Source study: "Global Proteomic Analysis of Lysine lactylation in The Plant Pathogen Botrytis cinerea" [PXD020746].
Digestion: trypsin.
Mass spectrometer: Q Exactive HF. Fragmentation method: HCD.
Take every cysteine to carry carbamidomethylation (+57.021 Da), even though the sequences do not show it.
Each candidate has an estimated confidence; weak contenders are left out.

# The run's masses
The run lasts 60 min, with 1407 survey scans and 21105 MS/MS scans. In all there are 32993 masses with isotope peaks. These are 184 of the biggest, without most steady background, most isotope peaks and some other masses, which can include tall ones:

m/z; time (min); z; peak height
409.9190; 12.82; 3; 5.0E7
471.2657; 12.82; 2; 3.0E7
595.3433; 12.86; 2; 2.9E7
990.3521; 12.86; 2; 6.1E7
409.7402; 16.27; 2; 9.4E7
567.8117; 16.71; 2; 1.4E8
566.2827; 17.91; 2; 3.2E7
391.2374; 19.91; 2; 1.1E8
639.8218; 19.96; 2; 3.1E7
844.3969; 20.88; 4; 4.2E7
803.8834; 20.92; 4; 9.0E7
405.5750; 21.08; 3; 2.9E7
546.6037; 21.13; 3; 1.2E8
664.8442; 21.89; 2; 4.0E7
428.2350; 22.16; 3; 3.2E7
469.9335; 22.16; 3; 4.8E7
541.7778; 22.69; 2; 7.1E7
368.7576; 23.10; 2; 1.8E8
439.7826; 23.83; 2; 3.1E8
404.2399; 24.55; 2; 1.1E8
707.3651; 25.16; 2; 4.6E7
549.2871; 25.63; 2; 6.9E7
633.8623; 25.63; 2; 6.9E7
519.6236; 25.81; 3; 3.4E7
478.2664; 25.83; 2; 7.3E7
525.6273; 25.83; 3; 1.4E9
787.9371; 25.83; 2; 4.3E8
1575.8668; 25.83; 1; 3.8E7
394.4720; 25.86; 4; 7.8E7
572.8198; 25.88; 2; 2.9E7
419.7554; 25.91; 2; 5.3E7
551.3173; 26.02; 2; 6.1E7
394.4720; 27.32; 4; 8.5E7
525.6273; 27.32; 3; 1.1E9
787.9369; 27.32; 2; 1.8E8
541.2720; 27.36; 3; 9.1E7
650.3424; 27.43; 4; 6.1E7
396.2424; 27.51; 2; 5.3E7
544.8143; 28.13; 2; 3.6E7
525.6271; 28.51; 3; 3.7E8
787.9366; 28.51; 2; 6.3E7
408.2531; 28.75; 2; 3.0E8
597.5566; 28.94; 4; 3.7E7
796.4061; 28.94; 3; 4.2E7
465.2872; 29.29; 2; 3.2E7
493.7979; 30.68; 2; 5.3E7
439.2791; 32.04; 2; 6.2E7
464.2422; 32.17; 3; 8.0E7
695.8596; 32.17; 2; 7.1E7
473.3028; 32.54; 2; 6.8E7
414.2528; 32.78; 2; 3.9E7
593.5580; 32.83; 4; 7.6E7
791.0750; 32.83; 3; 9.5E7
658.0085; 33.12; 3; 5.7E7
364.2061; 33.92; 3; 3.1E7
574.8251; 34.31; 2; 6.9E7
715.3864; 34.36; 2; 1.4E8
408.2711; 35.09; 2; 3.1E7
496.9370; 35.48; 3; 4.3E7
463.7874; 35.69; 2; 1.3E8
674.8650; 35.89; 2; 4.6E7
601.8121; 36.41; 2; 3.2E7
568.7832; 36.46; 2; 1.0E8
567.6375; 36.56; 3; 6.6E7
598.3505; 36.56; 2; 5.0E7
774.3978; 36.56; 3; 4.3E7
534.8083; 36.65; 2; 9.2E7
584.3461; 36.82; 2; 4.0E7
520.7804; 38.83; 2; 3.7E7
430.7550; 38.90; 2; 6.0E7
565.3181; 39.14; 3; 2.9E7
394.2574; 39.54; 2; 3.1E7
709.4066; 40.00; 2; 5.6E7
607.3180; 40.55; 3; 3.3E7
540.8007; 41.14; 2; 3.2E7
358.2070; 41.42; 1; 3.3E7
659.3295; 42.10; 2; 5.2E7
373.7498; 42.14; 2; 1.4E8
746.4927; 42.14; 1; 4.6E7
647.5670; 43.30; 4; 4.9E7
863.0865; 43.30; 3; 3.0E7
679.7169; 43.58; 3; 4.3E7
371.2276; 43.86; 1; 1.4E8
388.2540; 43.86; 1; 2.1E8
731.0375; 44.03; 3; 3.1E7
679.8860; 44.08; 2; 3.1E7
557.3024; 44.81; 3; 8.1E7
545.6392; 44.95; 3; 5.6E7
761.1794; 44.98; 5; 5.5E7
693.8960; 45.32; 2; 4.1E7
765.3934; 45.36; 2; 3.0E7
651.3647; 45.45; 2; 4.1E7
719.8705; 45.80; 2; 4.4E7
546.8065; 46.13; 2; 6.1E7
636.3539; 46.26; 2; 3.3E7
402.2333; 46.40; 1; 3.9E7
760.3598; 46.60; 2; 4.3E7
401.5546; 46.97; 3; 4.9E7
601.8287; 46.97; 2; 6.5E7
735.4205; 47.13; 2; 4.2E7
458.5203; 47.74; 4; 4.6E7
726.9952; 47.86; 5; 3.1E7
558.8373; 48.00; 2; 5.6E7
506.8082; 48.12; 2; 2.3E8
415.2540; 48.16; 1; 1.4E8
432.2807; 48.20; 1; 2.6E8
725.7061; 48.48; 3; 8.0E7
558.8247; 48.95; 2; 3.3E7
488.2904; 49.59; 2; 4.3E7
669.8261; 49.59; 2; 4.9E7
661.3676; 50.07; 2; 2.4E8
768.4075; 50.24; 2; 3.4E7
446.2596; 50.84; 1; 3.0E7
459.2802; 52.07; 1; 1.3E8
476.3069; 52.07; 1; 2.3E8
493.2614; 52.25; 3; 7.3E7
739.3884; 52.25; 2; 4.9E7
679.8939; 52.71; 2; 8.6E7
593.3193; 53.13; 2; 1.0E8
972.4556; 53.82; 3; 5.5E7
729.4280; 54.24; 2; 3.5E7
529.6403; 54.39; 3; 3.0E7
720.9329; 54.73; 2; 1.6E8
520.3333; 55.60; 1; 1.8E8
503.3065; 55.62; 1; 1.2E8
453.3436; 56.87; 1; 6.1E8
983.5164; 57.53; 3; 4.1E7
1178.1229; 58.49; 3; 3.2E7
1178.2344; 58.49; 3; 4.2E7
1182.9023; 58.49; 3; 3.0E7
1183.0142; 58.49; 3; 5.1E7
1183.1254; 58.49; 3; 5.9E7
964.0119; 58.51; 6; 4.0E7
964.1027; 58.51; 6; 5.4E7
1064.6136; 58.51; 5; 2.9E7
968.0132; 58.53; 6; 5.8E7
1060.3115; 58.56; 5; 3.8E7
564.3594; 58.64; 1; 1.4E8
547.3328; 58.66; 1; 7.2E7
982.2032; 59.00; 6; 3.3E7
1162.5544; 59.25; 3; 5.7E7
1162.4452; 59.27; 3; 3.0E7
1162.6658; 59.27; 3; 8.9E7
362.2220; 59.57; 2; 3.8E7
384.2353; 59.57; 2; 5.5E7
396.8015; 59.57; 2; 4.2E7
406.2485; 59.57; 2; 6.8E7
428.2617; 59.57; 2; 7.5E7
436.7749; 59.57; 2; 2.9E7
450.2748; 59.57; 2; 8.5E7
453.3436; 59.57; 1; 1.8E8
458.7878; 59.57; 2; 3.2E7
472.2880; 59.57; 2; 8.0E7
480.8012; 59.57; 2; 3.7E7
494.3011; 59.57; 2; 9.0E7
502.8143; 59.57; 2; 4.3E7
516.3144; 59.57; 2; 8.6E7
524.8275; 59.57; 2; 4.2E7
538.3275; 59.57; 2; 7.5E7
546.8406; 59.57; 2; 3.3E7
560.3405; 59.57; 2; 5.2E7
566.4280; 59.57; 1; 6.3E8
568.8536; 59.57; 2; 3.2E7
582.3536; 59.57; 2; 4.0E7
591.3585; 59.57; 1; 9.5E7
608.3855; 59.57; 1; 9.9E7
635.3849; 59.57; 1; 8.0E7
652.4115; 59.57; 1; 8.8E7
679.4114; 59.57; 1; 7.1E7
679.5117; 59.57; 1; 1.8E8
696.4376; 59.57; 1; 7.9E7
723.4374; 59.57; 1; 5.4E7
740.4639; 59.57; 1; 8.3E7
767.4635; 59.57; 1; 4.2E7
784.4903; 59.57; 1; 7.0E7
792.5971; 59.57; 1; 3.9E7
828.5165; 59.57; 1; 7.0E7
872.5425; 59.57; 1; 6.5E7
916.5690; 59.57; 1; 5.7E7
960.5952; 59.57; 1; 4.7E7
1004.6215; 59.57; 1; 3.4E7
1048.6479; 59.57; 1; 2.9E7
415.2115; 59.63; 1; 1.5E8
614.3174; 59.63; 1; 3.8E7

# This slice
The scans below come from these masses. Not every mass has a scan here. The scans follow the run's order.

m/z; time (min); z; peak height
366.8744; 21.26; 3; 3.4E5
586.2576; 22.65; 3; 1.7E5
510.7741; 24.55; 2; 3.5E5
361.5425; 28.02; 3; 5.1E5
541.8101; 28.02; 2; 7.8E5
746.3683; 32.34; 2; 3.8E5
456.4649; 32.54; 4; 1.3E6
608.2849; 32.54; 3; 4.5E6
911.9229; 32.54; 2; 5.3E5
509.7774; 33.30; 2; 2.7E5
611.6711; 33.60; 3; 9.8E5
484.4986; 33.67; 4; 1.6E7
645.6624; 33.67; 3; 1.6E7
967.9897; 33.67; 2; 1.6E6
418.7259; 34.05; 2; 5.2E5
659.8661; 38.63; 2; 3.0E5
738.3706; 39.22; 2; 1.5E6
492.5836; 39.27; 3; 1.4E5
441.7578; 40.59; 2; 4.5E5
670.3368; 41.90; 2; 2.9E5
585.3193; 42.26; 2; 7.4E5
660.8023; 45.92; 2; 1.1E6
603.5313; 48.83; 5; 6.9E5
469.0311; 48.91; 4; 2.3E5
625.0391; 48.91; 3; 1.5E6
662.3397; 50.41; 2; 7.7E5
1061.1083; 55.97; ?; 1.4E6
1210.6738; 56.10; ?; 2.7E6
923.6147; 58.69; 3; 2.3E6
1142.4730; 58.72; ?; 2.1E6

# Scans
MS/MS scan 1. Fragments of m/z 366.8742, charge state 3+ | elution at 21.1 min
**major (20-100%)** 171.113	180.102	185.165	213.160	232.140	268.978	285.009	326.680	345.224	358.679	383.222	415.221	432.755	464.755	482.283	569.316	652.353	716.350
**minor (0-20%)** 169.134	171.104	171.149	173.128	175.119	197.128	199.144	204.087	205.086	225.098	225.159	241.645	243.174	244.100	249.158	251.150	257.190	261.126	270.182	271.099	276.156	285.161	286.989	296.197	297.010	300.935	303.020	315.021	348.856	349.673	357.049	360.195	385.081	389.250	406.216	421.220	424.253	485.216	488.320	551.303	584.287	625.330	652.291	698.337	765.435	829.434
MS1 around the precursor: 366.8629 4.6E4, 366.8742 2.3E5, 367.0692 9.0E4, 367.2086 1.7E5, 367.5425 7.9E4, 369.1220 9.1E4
Best match: AVVLM[Oxidation]SHLGR
Match confidence: secure
Peak labels: y1 (175.119) | y2 (232.140) | y3 (345.224) | y4 (482.283) | y4++ (241.645) | y5 (569.316) | y5++ (285.161) | y6 (716.350) | y6++ (358.679) | y7 (829.434) | y7++ (415.221) | y8++ (464.755) | b2 (171.113) | b3 (270.182) | y5-H2O (551.303) | y5-H2O++ (276.156) | y6-CH4SO (652.353) | y6-H2O (698.337) | y6-CH4SO++ (326.680) | y6-H2O++ (349.673) | y7-CH4SO (765.435) | y7-CH4SO++ (383.222) | y7-H2O++ (406.216) | y8-CH4SO++ (432.755) | int. VV-CO (171.149) | int. VL-CO (185.165) | int. VV (199.144) | int. VL (213.160) | int. SH (225.098) | int. HL (251.150) | int. LM[Oxidation] (261.126) | int. VLM[Oxidation] (360.195) | int. LM[Oxidation]SH (485.216)

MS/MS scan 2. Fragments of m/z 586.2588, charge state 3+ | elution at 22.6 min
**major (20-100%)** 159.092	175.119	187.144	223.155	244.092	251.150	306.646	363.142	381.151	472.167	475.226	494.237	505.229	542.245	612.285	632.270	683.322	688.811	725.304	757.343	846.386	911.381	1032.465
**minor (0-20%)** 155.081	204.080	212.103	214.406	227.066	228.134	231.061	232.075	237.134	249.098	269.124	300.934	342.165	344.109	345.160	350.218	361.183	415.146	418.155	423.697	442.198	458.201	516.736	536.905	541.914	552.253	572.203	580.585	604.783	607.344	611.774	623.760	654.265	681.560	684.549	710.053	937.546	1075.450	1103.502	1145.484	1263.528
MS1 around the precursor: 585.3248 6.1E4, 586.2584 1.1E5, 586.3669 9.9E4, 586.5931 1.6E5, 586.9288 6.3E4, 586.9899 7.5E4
Best match: DQHICAWYAHNGER
Match confidence: secure
Peak labels: y1 (175.119) | y3 (361.183) | y4 (475.226) | y5 (612.285) | y5++ (306.646) | y6 (683.322) | y6++ (342.165) | y7 (846.386) | y7++ (423.697) | y8 (1032.465) | y8++ (516.736) | y9 (1103.502) | y9++ (552.253) | y10 (1263.528) | y10++ (632.270) | y11++ (688.811) | y12++ (757.343) | y12+++ (505.229) | b2 (244.092) | b3 (381.151) | b4 (494.237) | b5 (654.265) | b6 (725.304) | b7 (911.381) | b9 (1145.484) | y4-NH3 (458.201) | y10-NH3++ (623.760) | b2-NH3 (227.066) | b3-H2O (363.142) | p-NH3+++ (580.585) | int. CA-CO (204.080) | int. HI-CO (223.155) | int. CA (232.075) | int. HI (251.150) | int. ICA (345.160) | int. CAW (418.155) | imm(W) (159.092)

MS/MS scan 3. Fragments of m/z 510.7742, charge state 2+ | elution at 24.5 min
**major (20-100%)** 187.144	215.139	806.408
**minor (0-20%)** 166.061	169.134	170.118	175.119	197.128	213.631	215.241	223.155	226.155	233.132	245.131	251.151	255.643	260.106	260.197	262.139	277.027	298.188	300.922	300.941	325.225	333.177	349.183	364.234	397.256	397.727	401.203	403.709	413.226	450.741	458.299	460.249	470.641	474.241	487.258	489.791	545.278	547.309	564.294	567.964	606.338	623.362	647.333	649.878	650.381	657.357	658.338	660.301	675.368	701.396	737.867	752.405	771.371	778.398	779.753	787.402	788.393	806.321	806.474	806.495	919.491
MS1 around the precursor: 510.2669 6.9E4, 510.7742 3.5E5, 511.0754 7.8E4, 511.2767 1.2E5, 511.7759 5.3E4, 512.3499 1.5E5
Best match: TLMQK[hydroxyisobutyryl]ADK
Match confidence: probable
Peak labels: y2 (262.139) | y3 (333.177) | y4 (547.309) | y5 (675.368) | y6 (806.408) | y6++ (403.709) | y7 (919.491) | y7++ (460.249) | b2 (215.139) | b4 (474.241) | y5-H2O (657.357) | y5-NH3 (658.338) | y6-H2O (788.393) | b2-H2O (197.128) | a2 (187.144) | int. LM (245.131) | int. MQ (260.106) | int. K[hydroxyisobutyryl]AD (401.203) | int. MQK[hydroxyisobutyryl]A (545.278)

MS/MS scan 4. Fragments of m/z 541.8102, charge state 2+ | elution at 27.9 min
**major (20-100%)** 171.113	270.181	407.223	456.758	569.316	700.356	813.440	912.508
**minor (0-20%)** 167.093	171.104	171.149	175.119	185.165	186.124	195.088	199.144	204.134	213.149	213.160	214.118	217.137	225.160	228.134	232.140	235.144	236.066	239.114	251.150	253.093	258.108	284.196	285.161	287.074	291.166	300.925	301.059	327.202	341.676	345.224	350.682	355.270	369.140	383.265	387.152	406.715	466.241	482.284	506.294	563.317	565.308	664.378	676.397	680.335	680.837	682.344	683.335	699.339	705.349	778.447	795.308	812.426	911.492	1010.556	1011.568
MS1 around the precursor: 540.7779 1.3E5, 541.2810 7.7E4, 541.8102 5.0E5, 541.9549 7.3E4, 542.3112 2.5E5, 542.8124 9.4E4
Compared with scan 1, this peptide measures about 15.99 Da lighter. Shared peaks include that scan's b2, b3, y1, y2, y3, y4, y5 and y5++. Moved by the same mass, divided by the ion's charge: that scan's y6 to 700.356, y6++ to 350.682, y7 to 813.440, y7++ to 407.223, y8++ to 456.758.
Best match: AVVLMSHLGR
Match confidence: secure
Peak labels: y1 (175.119) | y2 (232.140) | y3 (345.224) | y4 (482.284) | y5 (569.316) | y5++ (285.161) | y6 (700.356) | y6++ (350.682) | y7 (813.440) | y7++ (407.223) | y8 (912.508) | y8++ (456.758) | y9 (1011.568) | y9++ (506.294) | b2 (171.113) | b3 (270.181) | b4 (383.265) | y6-H2O (682.344) | y6-NH3 (683.335) | y6-H2O++ (341.676) | a4 (355.270) | int. VV-CO (171.149) | int. VL-CO (185.165) | int. VV (199.144) | int. VL (213.160) | int. HL (251.150)

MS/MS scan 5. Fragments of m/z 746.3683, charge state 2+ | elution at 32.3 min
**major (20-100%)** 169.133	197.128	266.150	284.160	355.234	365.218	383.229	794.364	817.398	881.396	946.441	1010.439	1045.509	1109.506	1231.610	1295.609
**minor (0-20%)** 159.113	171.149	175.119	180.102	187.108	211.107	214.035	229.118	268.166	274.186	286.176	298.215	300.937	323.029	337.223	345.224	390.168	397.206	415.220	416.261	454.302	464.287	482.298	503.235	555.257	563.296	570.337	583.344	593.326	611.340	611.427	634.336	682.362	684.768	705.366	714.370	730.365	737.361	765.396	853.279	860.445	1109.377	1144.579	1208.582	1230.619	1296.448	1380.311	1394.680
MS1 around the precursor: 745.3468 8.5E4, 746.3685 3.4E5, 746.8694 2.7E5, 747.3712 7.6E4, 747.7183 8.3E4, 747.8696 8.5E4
Best match: PVSVVESCAM[Oxidation]AAVR
Match confidence: secure
Peak labels: y1 (175.119) | y2 (274.186) | y3 (345.224) | y4 (416.261) | y5 (563.296) | y6 (634.336) | y7 (794.364) | y8 (881.396) | y9 (1010.439) | y10 (1109.506) | y10++ (555.257) | y11 (1208.582) | y12 (1295.609) | y13 (1394.680) | b2 (197.128) | b3 (284.160) | b4 (383.229) | b5 (482.298) | b6 (611.340) | y6-CH4SO (570.337) | y7-CH4SO (730.365) | y8-CH4SO (817.398) | y9-CH4SO (946.441) | y10-CH4SO (1045.509) | y11-CH4SO (1144.579) | y12-CH4SO (1231.610) | b3-H2O (266.150) | b4-H2O (365.218) | b5-H2O (464.287) | b6-H2O (593.326) | a2 (169.133) | a4 (355.234) | a5 (454.302) | a6 (583.344) | p-CH4SO++ (714.370) | p-H2O++ (737.361) | int. VS-CO (159.113) | int. VS (187.108) | int. VE-H2O (211.107) | int. VE (229.118) | int. VSV-H2O (268.166) | int. VSV (286.176) | int. SVVE (415.220)

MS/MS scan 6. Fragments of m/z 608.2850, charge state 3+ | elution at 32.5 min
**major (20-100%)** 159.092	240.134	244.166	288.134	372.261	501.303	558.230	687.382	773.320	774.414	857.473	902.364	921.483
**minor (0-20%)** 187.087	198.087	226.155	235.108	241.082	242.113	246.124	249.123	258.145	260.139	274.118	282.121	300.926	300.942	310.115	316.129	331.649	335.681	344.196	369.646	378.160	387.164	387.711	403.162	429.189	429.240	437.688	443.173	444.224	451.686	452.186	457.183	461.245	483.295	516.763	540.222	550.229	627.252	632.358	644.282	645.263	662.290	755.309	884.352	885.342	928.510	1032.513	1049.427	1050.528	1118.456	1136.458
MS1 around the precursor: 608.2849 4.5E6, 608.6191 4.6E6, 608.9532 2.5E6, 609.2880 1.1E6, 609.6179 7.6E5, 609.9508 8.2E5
Best match: N[Deamidated]GHFTSQEFSWEKPK
Match confidence: secure
Peak labels: y2 (244.166) | y3 (372.261) | y4 (501.303) | y5 (687.382) | y5++ (344.196) | y6 (774.414) | y6++ (387.711) | y7 (921.483) | y7++ (461.245) | y8 (1050.528) | b3 (310.115) | b4 (457.183) | b5 (558.230) | b6 (645.263) | b7 (773.320) | b7++ (387.164) | b8 (902.364) | b8++ (451.686) | b9 (1049.427) | b10 (1136.458) | y2-H2O (226.155) | y4-H2O (483.295) | y5-NH3++ (335.681) | y8-H2O (1032.513) | y8-H2O++ (516.763) | b5-H2O (540.222) | b6-H2O (627.252) | b7-H2O (755.309) | b7-H2O++ (378.160) | b8-H2O (884.352) | b8-NH3 (885.342) | b8-NH3++ (443.173) | b10-H2O (1118.456) | a3 (282.121) | a4 (429.189) | int. FS (235.108) | int. EK-H2O (240.134) | int. SW-CO (246.124) | int. FT (249.123) | int. EK (258.145) | int. SW (274.118) | int. WE-CO (288.134) | int. WE (316.129) | int. SWE (403.162) | int. WEK (444.224) | int. EFSW (550.229) | imm(W) (159.092) | b8++ iso1 (452.186)

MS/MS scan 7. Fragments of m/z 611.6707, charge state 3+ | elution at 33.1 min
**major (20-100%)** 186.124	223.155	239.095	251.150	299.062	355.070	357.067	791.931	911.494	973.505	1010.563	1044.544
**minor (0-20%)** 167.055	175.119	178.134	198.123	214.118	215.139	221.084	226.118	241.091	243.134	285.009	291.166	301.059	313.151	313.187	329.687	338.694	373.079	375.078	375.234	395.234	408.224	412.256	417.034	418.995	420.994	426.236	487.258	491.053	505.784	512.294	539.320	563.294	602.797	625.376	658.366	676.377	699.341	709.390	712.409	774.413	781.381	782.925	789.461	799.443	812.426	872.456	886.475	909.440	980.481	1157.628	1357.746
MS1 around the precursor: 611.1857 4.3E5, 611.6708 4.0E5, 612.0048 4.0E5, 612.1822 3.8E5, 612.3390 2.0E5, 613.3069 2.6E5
Best match: HIPQSLLASSSSLHSLR
Match confidence: secure
Peak labels: y1 (175.119) | y3 (375.234) | y4 (512.294) | y5 (625.376) | y6 (712.409) | y7 (799.443) | y8 (886.475) | y9 (973.505) | y9++ (487.258) | y10 (1044.544) | y11 (1157.628) | y13 (1357.746) | y15++ (791.931) | b2 (251.150) | b5 (563.294) | b6 (676.377) | b6++ (338.694) | b7 (789.461) | b7++ (395.234) | y15-H2O++ (782.925) | b6-H2O (658.366) | b6-H2O++ (329.687) | a2 (223.155) | int. PQ-CO (198.123) | int. PQ (226.118) | int. PQS (313.151) | int. IPQS (426.236) | int. PQSLL (539.320)

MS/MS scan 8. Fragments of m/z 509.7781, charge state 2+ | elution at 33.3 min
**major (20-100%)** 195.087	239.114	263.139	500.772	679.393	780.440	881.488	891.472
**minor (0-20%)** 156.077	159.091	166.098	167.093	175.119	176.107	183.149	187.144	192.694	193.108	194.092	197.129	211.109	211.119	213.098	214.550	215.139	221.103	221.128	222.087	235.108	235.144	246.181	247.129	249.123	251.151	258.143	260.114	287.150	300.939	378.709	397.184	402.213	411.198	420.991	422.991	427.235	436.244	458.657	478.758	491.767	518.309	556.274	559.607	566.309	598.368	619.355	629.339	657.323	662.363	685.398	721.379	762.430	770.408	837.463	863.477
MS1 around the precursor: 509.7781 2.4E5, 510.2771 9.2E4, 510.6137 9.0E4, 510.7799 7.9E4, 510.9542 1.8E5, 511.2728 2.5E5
Best match: HTTIFRPF
Match confidence: secure
Peak labels: y2 (263.139) | y4 (566.309) | y5 (679.393) | y6 (780.440) | y7 (881.488) | b2 (239.114) | b6++ (378.709) | b7++ (427.235) | y3-NH3 (402.213) | y5-NH3 (662.363) | y6-H2O (762.430) | y7-H2O (863.477) | b2-H2O (221.103) | a2 (211.119) | p-H2O++ (500.772) | int. TI-CO (187.144) | int. TI-H2O (197.129) | int. TI (215.139) | int. TIFR (518.309)

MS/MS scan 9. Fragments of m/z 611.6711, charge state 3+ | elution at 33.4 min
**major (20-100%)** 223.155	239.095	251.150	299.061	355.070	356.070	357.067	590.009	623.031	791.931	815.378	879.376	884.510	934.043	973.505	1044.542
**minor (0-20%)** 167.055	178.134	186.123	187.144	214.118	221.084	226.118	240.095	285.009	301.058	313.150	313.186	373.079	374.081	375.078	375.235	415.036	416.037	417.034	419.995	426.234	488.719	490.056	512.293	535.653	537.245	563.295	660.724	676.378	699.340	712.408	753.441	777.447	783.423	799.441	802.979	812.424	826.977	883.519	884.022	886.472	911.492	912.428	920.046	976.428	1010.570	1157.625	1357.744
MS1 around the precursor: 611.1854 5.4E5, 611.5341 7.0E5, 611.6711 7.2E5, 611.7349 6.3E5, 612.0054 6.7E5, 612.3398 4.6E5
Same precursor as scan 7 and at about the same time. Recurring here: that scan's y6, y7, y8, y9, y10, y11, y13 and y15++.
Best match: HIPQSLLASSSSLHSLR
Match confidence: secure
Peak labels: y3 (375.235) | y4 (512.293) | y6 (712.408) | y7 (799.441) | y8 (886.472) | y9 (973.505) | y10 (1044.542) | y11 (1157.625) | y13 (1357.744) | y15++ (791.931) | b2 (251.150) | b5 (563.295) | b6 (676.378) | y15-NH3++ (783.423) | a2 (223.155) | int. PQS (313.150) | int. IPQS (426.234)

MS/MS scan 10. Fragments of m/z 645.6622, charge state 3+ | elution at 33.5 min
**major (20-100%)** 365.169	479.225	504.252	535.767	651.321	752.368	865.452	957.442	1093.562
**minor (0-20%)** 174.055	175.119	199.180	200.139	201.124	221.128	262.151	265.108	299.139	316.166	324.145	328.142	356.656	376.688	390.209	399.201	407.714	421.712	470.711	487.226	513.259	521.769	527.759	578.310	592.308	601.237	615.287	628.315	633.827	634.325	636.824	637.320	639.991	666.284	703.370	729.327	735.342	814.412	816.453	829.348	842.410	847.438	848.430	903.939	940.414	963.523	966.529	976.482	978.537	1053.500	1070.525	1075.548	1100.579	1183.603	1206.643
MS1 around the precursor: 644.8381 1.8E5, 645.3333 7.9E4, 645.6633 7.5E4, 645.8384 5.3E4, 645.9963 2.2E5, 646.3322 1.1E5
Best match: KYEGHNIDILTFNQSR
Match confidence: secure
Peak labels: y1 (175.119) | y2 (262.151) | y3 (390.209) | y4 (504.252) | y5 (651.321) | y6 (752.368) | y6++ (376.688) | y7 (865.452) | y8 (978.537) | y9 (1093.562) | y10 (1206.643) | y15++ (903.939) | b5 (615.287) | b6 (729.327) | b6++ (365.169) | b7 (842.410) | b7++ (421.712) | b8 (957.442) | b8++ (479.225) | b9 (1070.525) | b9++ (535.767) | b10 (1183.603) | b10++ (592.308) | y4-NH3 (487.226) | y6-NH3 (735.342) | y7-H2O (847.438) | y7-NH3 (848.430) | y9-H2O (1075.548) | b5-H2O++ (299.139) | b6-NH3++ (356.656) | b8-NH3 (940.414) | b8-NH3++ (470.711) | b9-NH3 (1053.500) | b11-H2O++ (633.827) | b11-NH3++ (634.325) | p-NH3+++ (639.991)

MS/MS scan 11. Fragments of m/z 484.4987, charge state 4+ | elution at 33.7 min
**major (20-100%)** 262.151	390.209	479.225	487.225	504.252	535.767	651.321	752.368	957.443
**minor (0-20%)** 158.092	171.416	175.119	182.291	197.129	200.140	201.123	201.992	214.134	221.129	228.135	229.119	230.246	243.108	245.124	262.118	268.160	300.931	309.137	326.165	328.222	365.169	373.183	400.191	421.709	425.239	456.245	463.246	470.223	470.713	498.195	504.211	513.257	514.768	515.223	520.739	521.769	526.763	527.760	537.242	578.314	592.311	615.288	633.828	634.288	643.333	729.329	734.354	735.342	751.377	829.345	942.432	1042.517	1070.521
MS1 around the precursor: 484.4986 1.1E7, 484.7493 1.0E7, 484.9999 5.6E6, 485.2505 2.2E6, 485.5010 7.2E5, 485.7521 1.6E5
Same neutral mass as scan 10, at another charge and at about the same time. The peaks in common include scan 10's b9++, b10++, y1, y2, y3, y4, y5 and y6.
Best match: KYEGHNIDILTFNQSR
Match confidence: secure
Peak labels: y1 (175.119) | y2 (262.151) | y3 (390.209) | y4 (504.252) | y5 (651.321) | y5++ (326.165) | y6 (752.368) | b5 (615.288) | b6 (729.329) | b6++ (365.169) | b7++ (421.709) | b8 (957.443) | b8++ (479.225) | b9 (1070.521) | b9++ (535.767) | b10++ (592.311) | y1-NH3 (158.092) | y2-NH3 (245.124) | y3-NH3 (373.183) | y4-NH3 (487.225) | y5-NH3 (634.288) | y6-H2O (734.354) | y6-NH3 (735.342) | b8-H2O++ (470.223) | b8-NH3++ (470.713) | b9-H2O++ (526.763) | b11-H2O++ (633.828) | int. NI-CO (200.140) | int. ID-CO (201.123) | int. NI (228.135) | int. ID (229.119) | int. NQ (243.108) | int. FN (262.118) | int. ILT (328.222) | int. NIDI (456.245)

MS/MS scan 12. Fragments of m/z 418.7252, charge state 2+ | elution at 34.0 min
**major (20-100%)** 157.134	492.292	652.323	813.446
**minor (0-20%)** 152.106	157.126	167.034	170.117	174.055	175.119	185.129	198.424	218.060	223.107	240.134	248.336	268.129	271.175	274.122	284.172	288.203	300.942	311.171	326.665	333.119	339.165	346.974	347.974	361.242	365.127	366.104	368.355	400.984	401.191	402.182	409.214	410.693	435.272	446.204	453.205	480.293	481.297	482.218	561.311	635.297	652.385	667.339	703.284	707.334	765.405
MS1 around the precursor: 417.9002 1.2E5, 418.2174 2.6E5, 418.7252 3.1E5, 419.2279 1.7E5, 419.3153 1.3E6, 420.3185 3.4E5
Best match: ALCGFIR
Match confidence: secure
Peak labels: y1 (175.119) | y2 (288.203) | y3 (435.272) | y4 (492.292) | y5 (652.323) | y5++ (326.665) | y6 (765.405) | b2 (185.129) | b4 (402.182) | y2-NH3 (271.175) | y5-NH3 (635.297) | a2 (157.134) | int. CG (218.060) | int. LC (274.122) | int. CGF (365.127)

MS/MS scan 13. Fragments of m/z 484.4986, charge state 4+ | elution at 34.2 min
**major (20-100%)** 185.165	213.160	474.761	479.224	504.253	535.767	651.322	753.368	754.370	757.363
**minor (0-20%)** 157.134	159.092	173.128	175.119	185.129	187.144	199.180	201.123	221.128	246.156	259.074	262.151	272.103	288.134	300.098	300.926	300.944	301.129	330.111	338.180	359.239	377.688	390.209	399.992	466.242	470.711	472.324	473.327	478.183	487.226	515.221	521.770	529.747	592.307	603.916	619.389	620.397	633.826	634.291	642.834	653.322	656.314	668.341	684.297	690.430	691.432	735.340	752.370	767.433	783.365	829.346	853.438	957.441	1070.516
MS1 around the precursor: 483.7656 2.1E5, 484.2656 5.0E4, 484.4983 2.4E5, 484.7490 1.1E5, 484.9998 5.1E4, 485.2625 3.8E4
The same precursor as scan 11 and at about the same time. Shared peaks include scan 11's b9++, b10++, y1, y2, y3, y4, y5 and y6.
Best match: KYEGHNIDILTFNQSR
Match confidence: secure
Peak labels: y1 (175.119) | y2 (262.151) | y3 (390.209) | y4 (504.253) | y5 (651.322) | y6 (752.370) | b8 (957.441) | b8++ (479.224) | b9 (1070.516) | b9++ (535.767) | b10++ (592.307) | b11++ (642.834) | y4-NH3 (487.226) | y5-NH3 (634.291) | y6-NH3 (735.340) | b8-NH3++ (470.711) | b11-H2O++ (633.826)

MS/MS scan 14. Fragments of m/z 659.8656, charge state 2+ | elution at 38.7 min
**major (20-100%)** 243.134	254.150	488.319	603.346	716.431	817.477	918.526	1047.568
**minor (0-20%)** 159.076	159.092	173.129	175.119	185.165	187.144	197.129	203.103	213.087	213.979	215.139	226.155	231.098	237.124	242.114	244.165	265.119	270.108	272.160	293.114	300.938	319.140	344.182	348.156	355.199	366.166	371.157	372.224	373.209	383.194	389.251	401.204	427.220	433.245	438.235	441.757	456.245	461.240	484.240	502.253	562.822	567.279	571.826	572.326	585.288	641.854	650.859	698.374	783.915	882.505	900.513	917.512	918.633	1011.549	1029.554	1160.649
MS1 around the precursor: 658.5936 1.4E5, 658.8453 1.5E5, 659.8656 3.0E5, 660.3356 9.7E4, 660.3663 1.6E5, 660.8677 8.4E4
Best match: GTIETTLDVK[hydroxyisobutyryl]R
Match confidence: probable
Peak labels: y1 (175.119) | y2 (389.251) | y3 (488.319) | y4 (603.346) | y5 (716.431) | y6 (817.477) | y7 (918.526) | y8 (1047.568) | y9 (1160.649) | b2 (159.076) | b3 (272.160) | b4 (401.204) | b5 (502.253) | y2-NH3 (372.224) | y7-H2O (900.513) | y8-H2O (1029.554) | y9-H2O++ (571.826) | b3-H2O (254.150) | b4-H2O (383.194) | b5-H2O (484.240) | b6-H2O (585.288) | b7-H2O (698.374) | a3 (244.165) | a4 (373.209) | p-H2O++ (650.859) | int. TI-CO (187.144) | int. TI-H2O (197.129) | int. TT (203.103) | int. ET-H2O (213.087) | int. TI (215.139) | int. ET (231.098) | int. IE (243.134) | int. TIE (344.182)

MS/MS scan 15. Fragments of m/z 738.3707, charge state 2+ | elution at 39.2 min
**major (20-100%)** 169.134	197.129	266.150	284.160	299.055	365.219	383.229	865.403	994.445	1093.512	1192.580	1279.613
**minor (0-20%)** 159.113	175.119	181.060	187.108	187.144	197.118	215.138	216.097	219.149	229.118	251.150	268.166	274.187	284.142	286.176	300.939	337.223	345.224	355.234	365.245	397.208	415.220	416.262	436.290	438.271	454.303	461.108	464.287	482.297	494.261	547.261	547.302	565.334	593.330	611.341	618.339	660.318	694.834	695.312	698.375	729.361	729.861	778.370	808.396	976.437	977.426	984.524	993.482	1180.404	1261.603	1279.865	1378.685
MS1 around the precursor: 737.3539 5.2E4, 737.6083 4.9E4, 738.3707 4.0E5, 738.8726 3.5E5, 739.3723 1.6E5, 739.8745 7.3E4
Compared with scan 5, this peptide measures about 16.00 Da lighter. Recurring here: scan 5's b3, b4, b5, b6, y1, y2, y3 and y4. Moved by the same mass: that scan's y5 to 547.302, y6 to 618.339, y7 to 778.370, y8 to 865.403, y9 to 994.445.
Best match: PVSVVESCAMAAVR
Match confidence: secure
Peak labels: y1 (175.119) | y2 (274.187) | y3 (345.224) | y4 (416.262) | y5 (547.302) | y6 (618.339) | y7 (778.370) | y8 (865.403) | y9 (994.445) | y10 (1093.512) | y10++ (547.261) | y11 (1192.580) | y12 (1279.613) | y13 (1378.685) | b2 (197.129) | b3 (284.160) | b4 (383.229) | b5 (482.297) | b6 (611.341) | b7 (698.375) | y9-H2O (976.437) | y9-NH3 (977.426) | y12-H2O (1261.603) | b3-H2O (266.150) | b4-H2O (365.219) | b5-H2O (464.287) | b6-H2O (593.330) | a2 (169.134) | a4 (355.234) | a5 (454.303) | p-H2O++ (729.361) | p-NH3++ (729.861) | int. VS-CO (159.113) | int. VS (187.108) | int. VE (229.118) | int. VSV-H2O (268.166) | int. VSV (286.176) | int. SVVE (415.220)

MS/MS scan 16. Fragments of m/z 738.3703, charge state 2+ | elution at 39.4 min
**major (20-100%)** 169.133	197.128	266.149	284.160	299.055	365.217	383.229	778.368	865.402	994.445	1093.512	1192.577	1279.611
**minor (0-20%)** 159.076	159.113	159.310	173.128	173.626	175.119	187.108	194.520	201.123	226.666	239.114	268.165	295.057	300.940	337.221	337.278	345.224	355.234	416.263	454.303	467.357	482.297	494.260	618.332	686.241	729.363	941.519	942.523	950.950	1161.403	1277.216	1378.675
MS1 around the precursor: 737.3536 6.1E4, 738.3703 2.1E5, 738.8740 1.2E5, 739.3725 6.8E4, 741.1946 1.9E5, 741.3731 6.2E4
Same precursor as scan 15 and at about the same time. The peaks in common include scan 15's y4, y7, y8, y9, y10, y11, y12 and y13.
Best match: PVSVVESCAMAAVR
Match confidence: secure
Peak labels: y1 (175.119) | y3 (345.224) | y4 (416.263) | y7 (778.368) | y8 (865.402) | y9 (994.445) | y10 (1093.512) | y11 (1192.577) | y12 (1279.611) | y13 (1378.675) | b2 (197.128) | b3 (284.160) | b4 (383.229) | b5 (482.297) | b3-H2O (266.149) | b4-H2O (365.217) | a2 (169.133) | a4 (355.234) | a5 (454.303) | p-H2O++ (729.363) | int. VS-CO (159.113) | int. VS (187.108)

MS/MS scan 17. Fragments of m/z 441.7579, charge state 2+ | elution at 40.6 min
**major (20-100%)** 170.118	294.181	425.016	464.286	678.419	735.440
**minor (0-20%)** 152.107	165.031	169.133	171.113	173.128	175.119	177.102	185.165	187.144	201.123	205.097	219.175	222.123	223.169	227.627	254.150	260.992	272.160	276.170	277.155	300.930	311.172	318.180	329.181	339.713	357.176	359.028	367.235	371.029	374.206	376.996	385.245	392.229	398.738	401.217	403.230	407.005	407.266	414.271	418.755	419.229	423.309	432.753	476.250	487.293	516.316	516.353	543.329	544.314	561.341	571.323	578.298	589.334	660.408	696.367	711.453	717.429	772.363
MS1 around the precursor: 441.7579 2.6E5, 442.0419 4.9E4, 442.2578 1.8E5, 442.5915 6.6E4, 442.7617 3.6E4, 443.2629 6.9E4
Best match: FGK[hydroxyisobutyryl]GLFK
Match confidence: probable
Peak labels: y2 (294.181) | y3 (407.266) | y4 (464.286) | y5 (678.419) | y5++ (339.713) | y6 (735.440) | b2 (205.097) | b3 (419.229) | b4 (476.250) | b5 (589.334) | y2-H2O (276.170) | y2-NH3 (277.155) | b3-H2O (401.217) | b5-H2O (571.323) | a2 (177.102) | a5 (561.341) | p-H2O++ (432.753) | int. GL (171.113) | int. GK[hydroxyisobutyryl] (272.160) | int. GLF (318.180) | int. GK[hydroxyisobutyryl]G (329.181) | int. K[hydroxyisobutyryl]GL (385.245)

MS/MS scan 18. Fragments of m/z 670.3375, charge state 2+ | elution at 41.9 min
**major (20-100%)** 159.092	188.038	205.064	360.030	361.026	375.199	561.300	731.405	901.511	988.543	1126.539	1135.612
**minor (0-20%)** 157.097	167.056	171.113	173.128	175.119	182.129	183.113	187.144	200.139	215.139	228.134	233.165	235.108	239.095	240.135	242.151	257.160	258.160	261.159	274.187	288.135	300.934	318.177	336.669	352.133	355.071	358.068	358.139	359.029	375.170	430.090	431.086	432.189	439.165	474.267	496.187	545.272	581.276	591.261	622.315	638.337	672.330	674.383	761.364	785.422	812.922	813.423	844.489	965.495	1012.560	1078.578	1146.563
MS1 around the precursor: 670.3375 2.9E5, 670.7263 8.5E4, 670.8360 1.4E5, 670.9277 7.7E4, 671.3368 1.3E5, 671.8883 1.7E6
Best match: GM[Oxidation]FSGLGISVGGGGK
Match confidence: secure
Peak labels: y3 (261.159) | y4 (318.177) | y5 (375.199) | y6 (474.267) | y7 (561.300) | y8 (674.383) | y9 (731.405) | y10 (844.489) | y11 (901.511) | y12 (988.543) | y13 (1135.612) | b2 (205.064) | b3 (352.133) | b4 (439.165) | b5 (496.187) | b3-CH4SO (288.135) | b5-CH4SO (432.189) | b6-CH4SO (545.272) | b6-H2O (591.261) | b8-H2O (761.364) | p-CH4SO++ (638.337) | int. VG (157.097) | int. GL (171.113) | int. GLG (228.134) | int. FS (235.108)

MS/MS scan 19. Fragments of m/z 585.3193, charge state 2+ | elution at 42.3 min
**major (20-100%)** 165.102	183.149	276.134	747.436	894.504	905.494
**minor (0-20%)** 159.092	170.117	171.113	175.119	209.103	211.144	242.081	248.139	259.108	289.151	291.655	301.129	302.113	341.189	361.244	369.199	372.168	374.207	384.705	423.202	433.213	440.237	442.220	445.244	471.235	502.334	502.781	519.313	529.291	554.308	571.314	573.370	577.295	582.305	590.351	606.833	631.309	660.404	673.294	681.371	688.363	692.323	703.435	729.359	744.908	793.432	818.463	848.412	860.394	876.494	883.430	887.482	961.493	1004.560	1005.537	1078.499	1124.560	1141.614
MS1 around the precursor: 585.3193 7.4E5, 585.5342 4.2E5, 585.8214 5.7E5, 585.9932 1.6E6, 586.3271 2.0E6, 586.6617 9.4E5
Best match: FQFSSALK[hydroxyisobutyryl]R
Match confidence: probable
Peak labels: y1 (175.119) | y3 (502.334) | y4 (573.370) | y5 (660.404) | y6 (747.436) | y7 (894.504) | b2 (276.134) | b3 (423.202) | y7-H2O (876.494) | y8-H2O (1004.560) | y8-NH3 (1005.537) | y8-H2O++ (502.781) | b2-NH3 (259.108) | a2 (248.139)

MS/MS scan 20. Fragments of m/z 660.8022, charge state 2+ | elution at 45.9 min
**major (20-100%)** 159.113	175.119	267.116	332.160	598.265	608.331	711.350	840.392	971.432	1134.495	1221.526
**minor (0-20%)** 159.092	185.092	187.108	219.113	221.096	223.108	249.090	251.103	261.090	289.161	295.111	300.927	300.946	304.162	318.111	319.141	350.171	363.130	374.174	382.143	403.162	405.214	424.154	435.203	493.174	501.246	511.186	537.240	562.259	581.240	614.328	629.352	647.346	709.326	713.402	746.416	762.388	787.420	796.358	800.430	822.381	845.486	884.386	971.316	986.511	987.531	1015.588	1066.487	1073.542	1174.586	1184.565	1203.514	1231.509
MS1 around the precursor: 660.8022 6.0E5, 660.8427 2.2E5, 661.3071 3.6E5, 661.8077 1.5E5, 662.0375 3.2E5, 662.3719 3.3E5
Best match: VSYMEIYMER
Match confidence: secure
Peak labels: y1 (175.119) | y2 (304.162) | y3 (435.203) | y4 (598.265) | y5 (711.350) | y6 (840.392) | y7 (971.432) | y8 (1134.495) | y9 (1221.526) | b2 (187.108) | b3 (350.171) | y4-NH3 (581.240) | y6-H2O (822.381) | y9-H2O (1203.514) | b3-H2O (332.160) | a2 (159.113) | int. SY-CO (223.108) | int. SY (251.103) | int. ME (261.090) | int. YM-CO (267.116) | int. YM (295.111) | int. MEI (374.174) | int. SYM (382.143) | int. YME (424.154) | int. SYME (511.186) | int. YMEI (537.240)
Looks chimeric with: M[Oxidation]TSWSVIYYR, 2+, precursor 661.32. Ions: b2 (249.090) | y3 (501.246) | y4 (614.328) | y5 (713.402) | y6 (800.430) | y7 (986.511) | y8 (1073.542) | y9 (1174.586)

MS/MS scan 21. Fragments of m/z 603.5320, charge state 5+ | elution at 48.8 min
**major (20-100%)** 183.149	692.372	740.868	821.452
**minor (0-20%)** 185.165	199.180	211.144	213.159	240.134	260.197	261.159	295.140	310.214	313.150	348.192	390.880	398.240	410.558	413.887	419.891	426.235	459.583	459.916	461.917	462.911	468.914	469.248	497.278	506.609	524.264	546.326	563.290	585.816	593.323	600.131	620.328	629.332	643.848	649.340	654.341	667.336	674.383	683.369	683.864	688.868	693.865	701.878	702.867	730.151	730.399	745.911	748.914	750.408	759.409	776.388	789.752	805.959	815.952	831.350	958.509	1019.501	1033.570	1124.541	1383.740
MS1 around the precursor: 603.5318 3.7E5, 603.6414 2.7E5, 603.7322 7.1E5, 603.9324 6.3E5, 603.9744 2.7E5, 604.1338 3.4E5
Best match: PLVLSHGSLEHSFLIPTNIHFQASQIK
Match confidence: secure
Peak labels: y2 (260.197) | y5 (546.326) | y6 (674.383) | y7 (821.452) | y8 (958.509) | y10++ (593.323) | y11++ (643.848) | y12 (1383.740) | y12++ (692.372) | y12+++ (461.917) | y13++ (748.914) | y21+++ (789.752) | b2 (211.144) | b3 (310.214) | b10 (1033.570) | b11++ (585.816) | b11+++ (390.880) | b12++ (629.332) | b12+++ (419.891) | b13++ (702.867) | b13+++ (468.914) | b14++ (759.409) | b14+++ (506.609) | b15++ (815.952) | y12-H2O++ (683.369) | y12-NH3++ (683.864) | b12-H2O++ (620.328) | b13-H2O++ (693.865) | b14-H2O++ (750.408) | a2 (183.149) | p-NH3^5 (600.131) | int. LV-CO (185.165) | int. LV (213.159) | int. FL (261.159) | int. PTN-H2O (295.140) | int. PTN (313.150) | int. SFL (348.192) | int. IPTN (426.235) | int. PTNIH (563.290) | b13+++ iso1 (469.248)

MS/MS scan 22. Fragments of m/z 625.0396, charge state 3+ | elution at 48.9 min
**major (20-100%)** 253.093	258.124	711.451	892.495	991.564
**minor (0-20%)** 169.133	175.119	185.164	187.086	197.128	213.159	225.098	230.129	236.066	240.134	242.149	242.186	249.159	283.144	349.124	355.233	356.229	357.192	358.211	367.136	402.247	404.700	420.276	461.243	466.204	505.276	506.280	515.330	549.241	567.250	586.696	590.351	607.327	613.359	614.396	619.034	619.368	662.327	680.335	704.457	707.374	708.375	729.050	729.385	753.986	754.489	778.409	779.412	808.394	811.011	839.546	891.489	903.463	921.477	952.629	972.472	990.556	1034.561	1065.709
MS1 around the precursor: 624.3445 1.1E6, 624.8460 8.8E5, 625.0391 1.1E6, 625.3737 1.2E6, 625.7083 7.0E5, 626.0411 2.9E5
Best match: DHNVTIQLLKPVIGIGR
Match confidence: secure
Peak labels: y1 (175.119) | y4 (402.247) | y5 (515.330) | y6 (614.396) | y7 (711.451) | y7++ (356.229) | y8 (839.546) | y8++ (420.276) | y9 (952.629) | y10 (1065.709) | y13++ (704.457) | y14++ (753.986) | y15++ (811.011) | y16+++ (586.696) | b2 (253.093) | b3 (367.136) | b4 (466.204) | b5 (567.250) | b6 (680.335) | b7 (808.394) | b7++ (404.700) | b8 (921.477) | b8++ (461.243) | b9 (1034.561) | b3-H2O (349.124) | b5-H2O (549.241) | b6-H2O (662.327) | b8-H2O (903.463) | a2 (225.098) | p-H2O+++ (619.034) | p-NH3+++ (619.368) | int. PV-CO (169.133) | int. VI-CO (185.164) | int. PV (197.128) | int. VI (213.159) | int. IQ (242.149) | int. LK (242.186) | int. IQL (355.233) | y14++ iso1 (754.489)
Looks chimeric with: AWVLATTFPNK, 2+, precursor 624.34. Ions: b2 (258.124) | b3 (357.192) | y3 (358.211) | y4 (505.276) | y6 (707.374) | y7 (778.409) | y8 (891.489) | y9 (990.556)

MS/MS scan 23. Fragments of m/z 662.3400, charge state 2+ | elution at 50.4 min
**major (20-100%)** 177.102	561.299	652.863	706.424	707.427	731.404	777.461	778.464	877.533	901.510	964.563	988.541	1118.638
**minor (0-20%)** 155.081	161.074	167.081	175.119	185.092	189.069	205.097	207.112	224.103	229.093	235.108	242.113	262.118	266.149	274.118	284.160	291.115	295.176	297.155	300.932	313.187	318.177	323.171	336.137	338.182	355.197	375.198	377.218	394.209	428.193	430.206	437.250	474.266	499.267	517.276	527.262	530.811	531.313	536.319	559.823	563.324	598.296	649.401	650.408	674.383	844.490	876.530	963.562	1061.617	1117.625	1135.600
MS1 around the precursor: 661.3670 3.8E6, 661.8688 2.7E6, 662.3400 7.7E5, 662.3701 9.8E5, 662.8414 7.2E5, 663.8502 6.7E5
Against scan 18, this peptide measures about 15.99 Da lighter. Shared peaks include scan 18's y6, y7, y8, y9, y10, y11, y12 and y13. Moved by the same mass: that scan's b2 to 189.069, b3 to 336.137.
Best match: GMFSGLGISVGGGGK
Match confidence: secure
Peak labels: y4 (318.177) | y5 (375.198) | y6 (474.266) | y7 (561.299) | y8 (674.383) | y9 (731.404) | y10 (844.490) | y11 (901.510) | y12 (988.541) | y13 (1135.600) | b2 (189.069) | b3 (336.137) | a2 (161.074) | int. GGGG (229.093)
Looks chimeric with: GFGPSVAGIVVYR, 2+, precursor 661.37. Ions: y1 (175.119) | b2 (205.097) | b3 (262.118) | y2 (338.182) | y3 (437.250) | y4 (536.319) | y5 (649.401) | y6 (706.424) | y7 (777.461) | y8 (876.530) | y9 (963.562)

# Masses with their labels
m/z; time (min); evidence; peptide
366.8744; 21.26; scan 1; AVVLM[Oxidation]SHLGR
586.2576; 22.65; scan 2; DQHICAWYAHNGER
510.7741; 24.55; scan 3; TLMQK[hydroxyisobutyryl]ADK
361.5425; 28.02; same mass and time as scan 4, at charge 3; AVVLMSHLGR
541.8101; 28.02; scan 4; AVVLMSHLGR
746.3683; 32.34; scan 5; PVSVVESCAM[Oxidation]AAVR
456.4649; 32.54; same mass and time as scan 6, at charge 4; N[Deamidated]GHFTSQEFSWEKPK
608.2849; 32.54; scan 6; N[Deamidated]GHFTSQEFSWEKPK
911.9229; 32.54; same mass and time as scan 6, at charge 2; N[Deamidated]GHFTSQEFSWEKPK
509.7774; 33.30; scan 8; HTTIFRPF
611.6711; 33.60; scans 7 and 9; HIPQSLLASSSSLHSLR
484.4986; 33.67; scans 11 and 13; KYEGHNIDILTFNQSR
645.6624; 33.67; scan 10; KYEGHNIDILTFNQSR
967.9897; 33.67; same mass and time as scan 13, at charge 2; KYEGHNIDILTFNQSR
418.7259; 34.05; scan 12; ALCGFIR
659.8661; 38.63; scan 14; GTIETTLDVK[hydroxyisobutyryl]R
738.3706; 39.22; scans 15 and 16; PVSVVESCAMAAVR
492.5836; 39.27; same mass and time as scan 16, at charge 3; PVSVVESCAMAAVR
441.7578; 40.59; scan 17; FGK[hydroxyisobutyryl]GLFK
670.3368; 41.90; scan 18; GM[Oxidation]FSGLGISVGGGGK
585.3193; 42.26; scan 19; FQFSSALK[hydroxyisobutyryl]R
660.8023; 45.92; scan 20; VSYMEIYMER
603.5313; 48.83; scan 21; PLVLSHGSLEHSFLIPTNIHFQASQIK
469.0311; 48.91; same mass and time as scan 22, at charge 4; DHNVTIQLLKPVIGIGR
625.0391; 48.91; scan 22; DHNVTIQLLKPVIGIGR
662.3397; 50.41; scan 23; GMFSGLGISVGGGGK
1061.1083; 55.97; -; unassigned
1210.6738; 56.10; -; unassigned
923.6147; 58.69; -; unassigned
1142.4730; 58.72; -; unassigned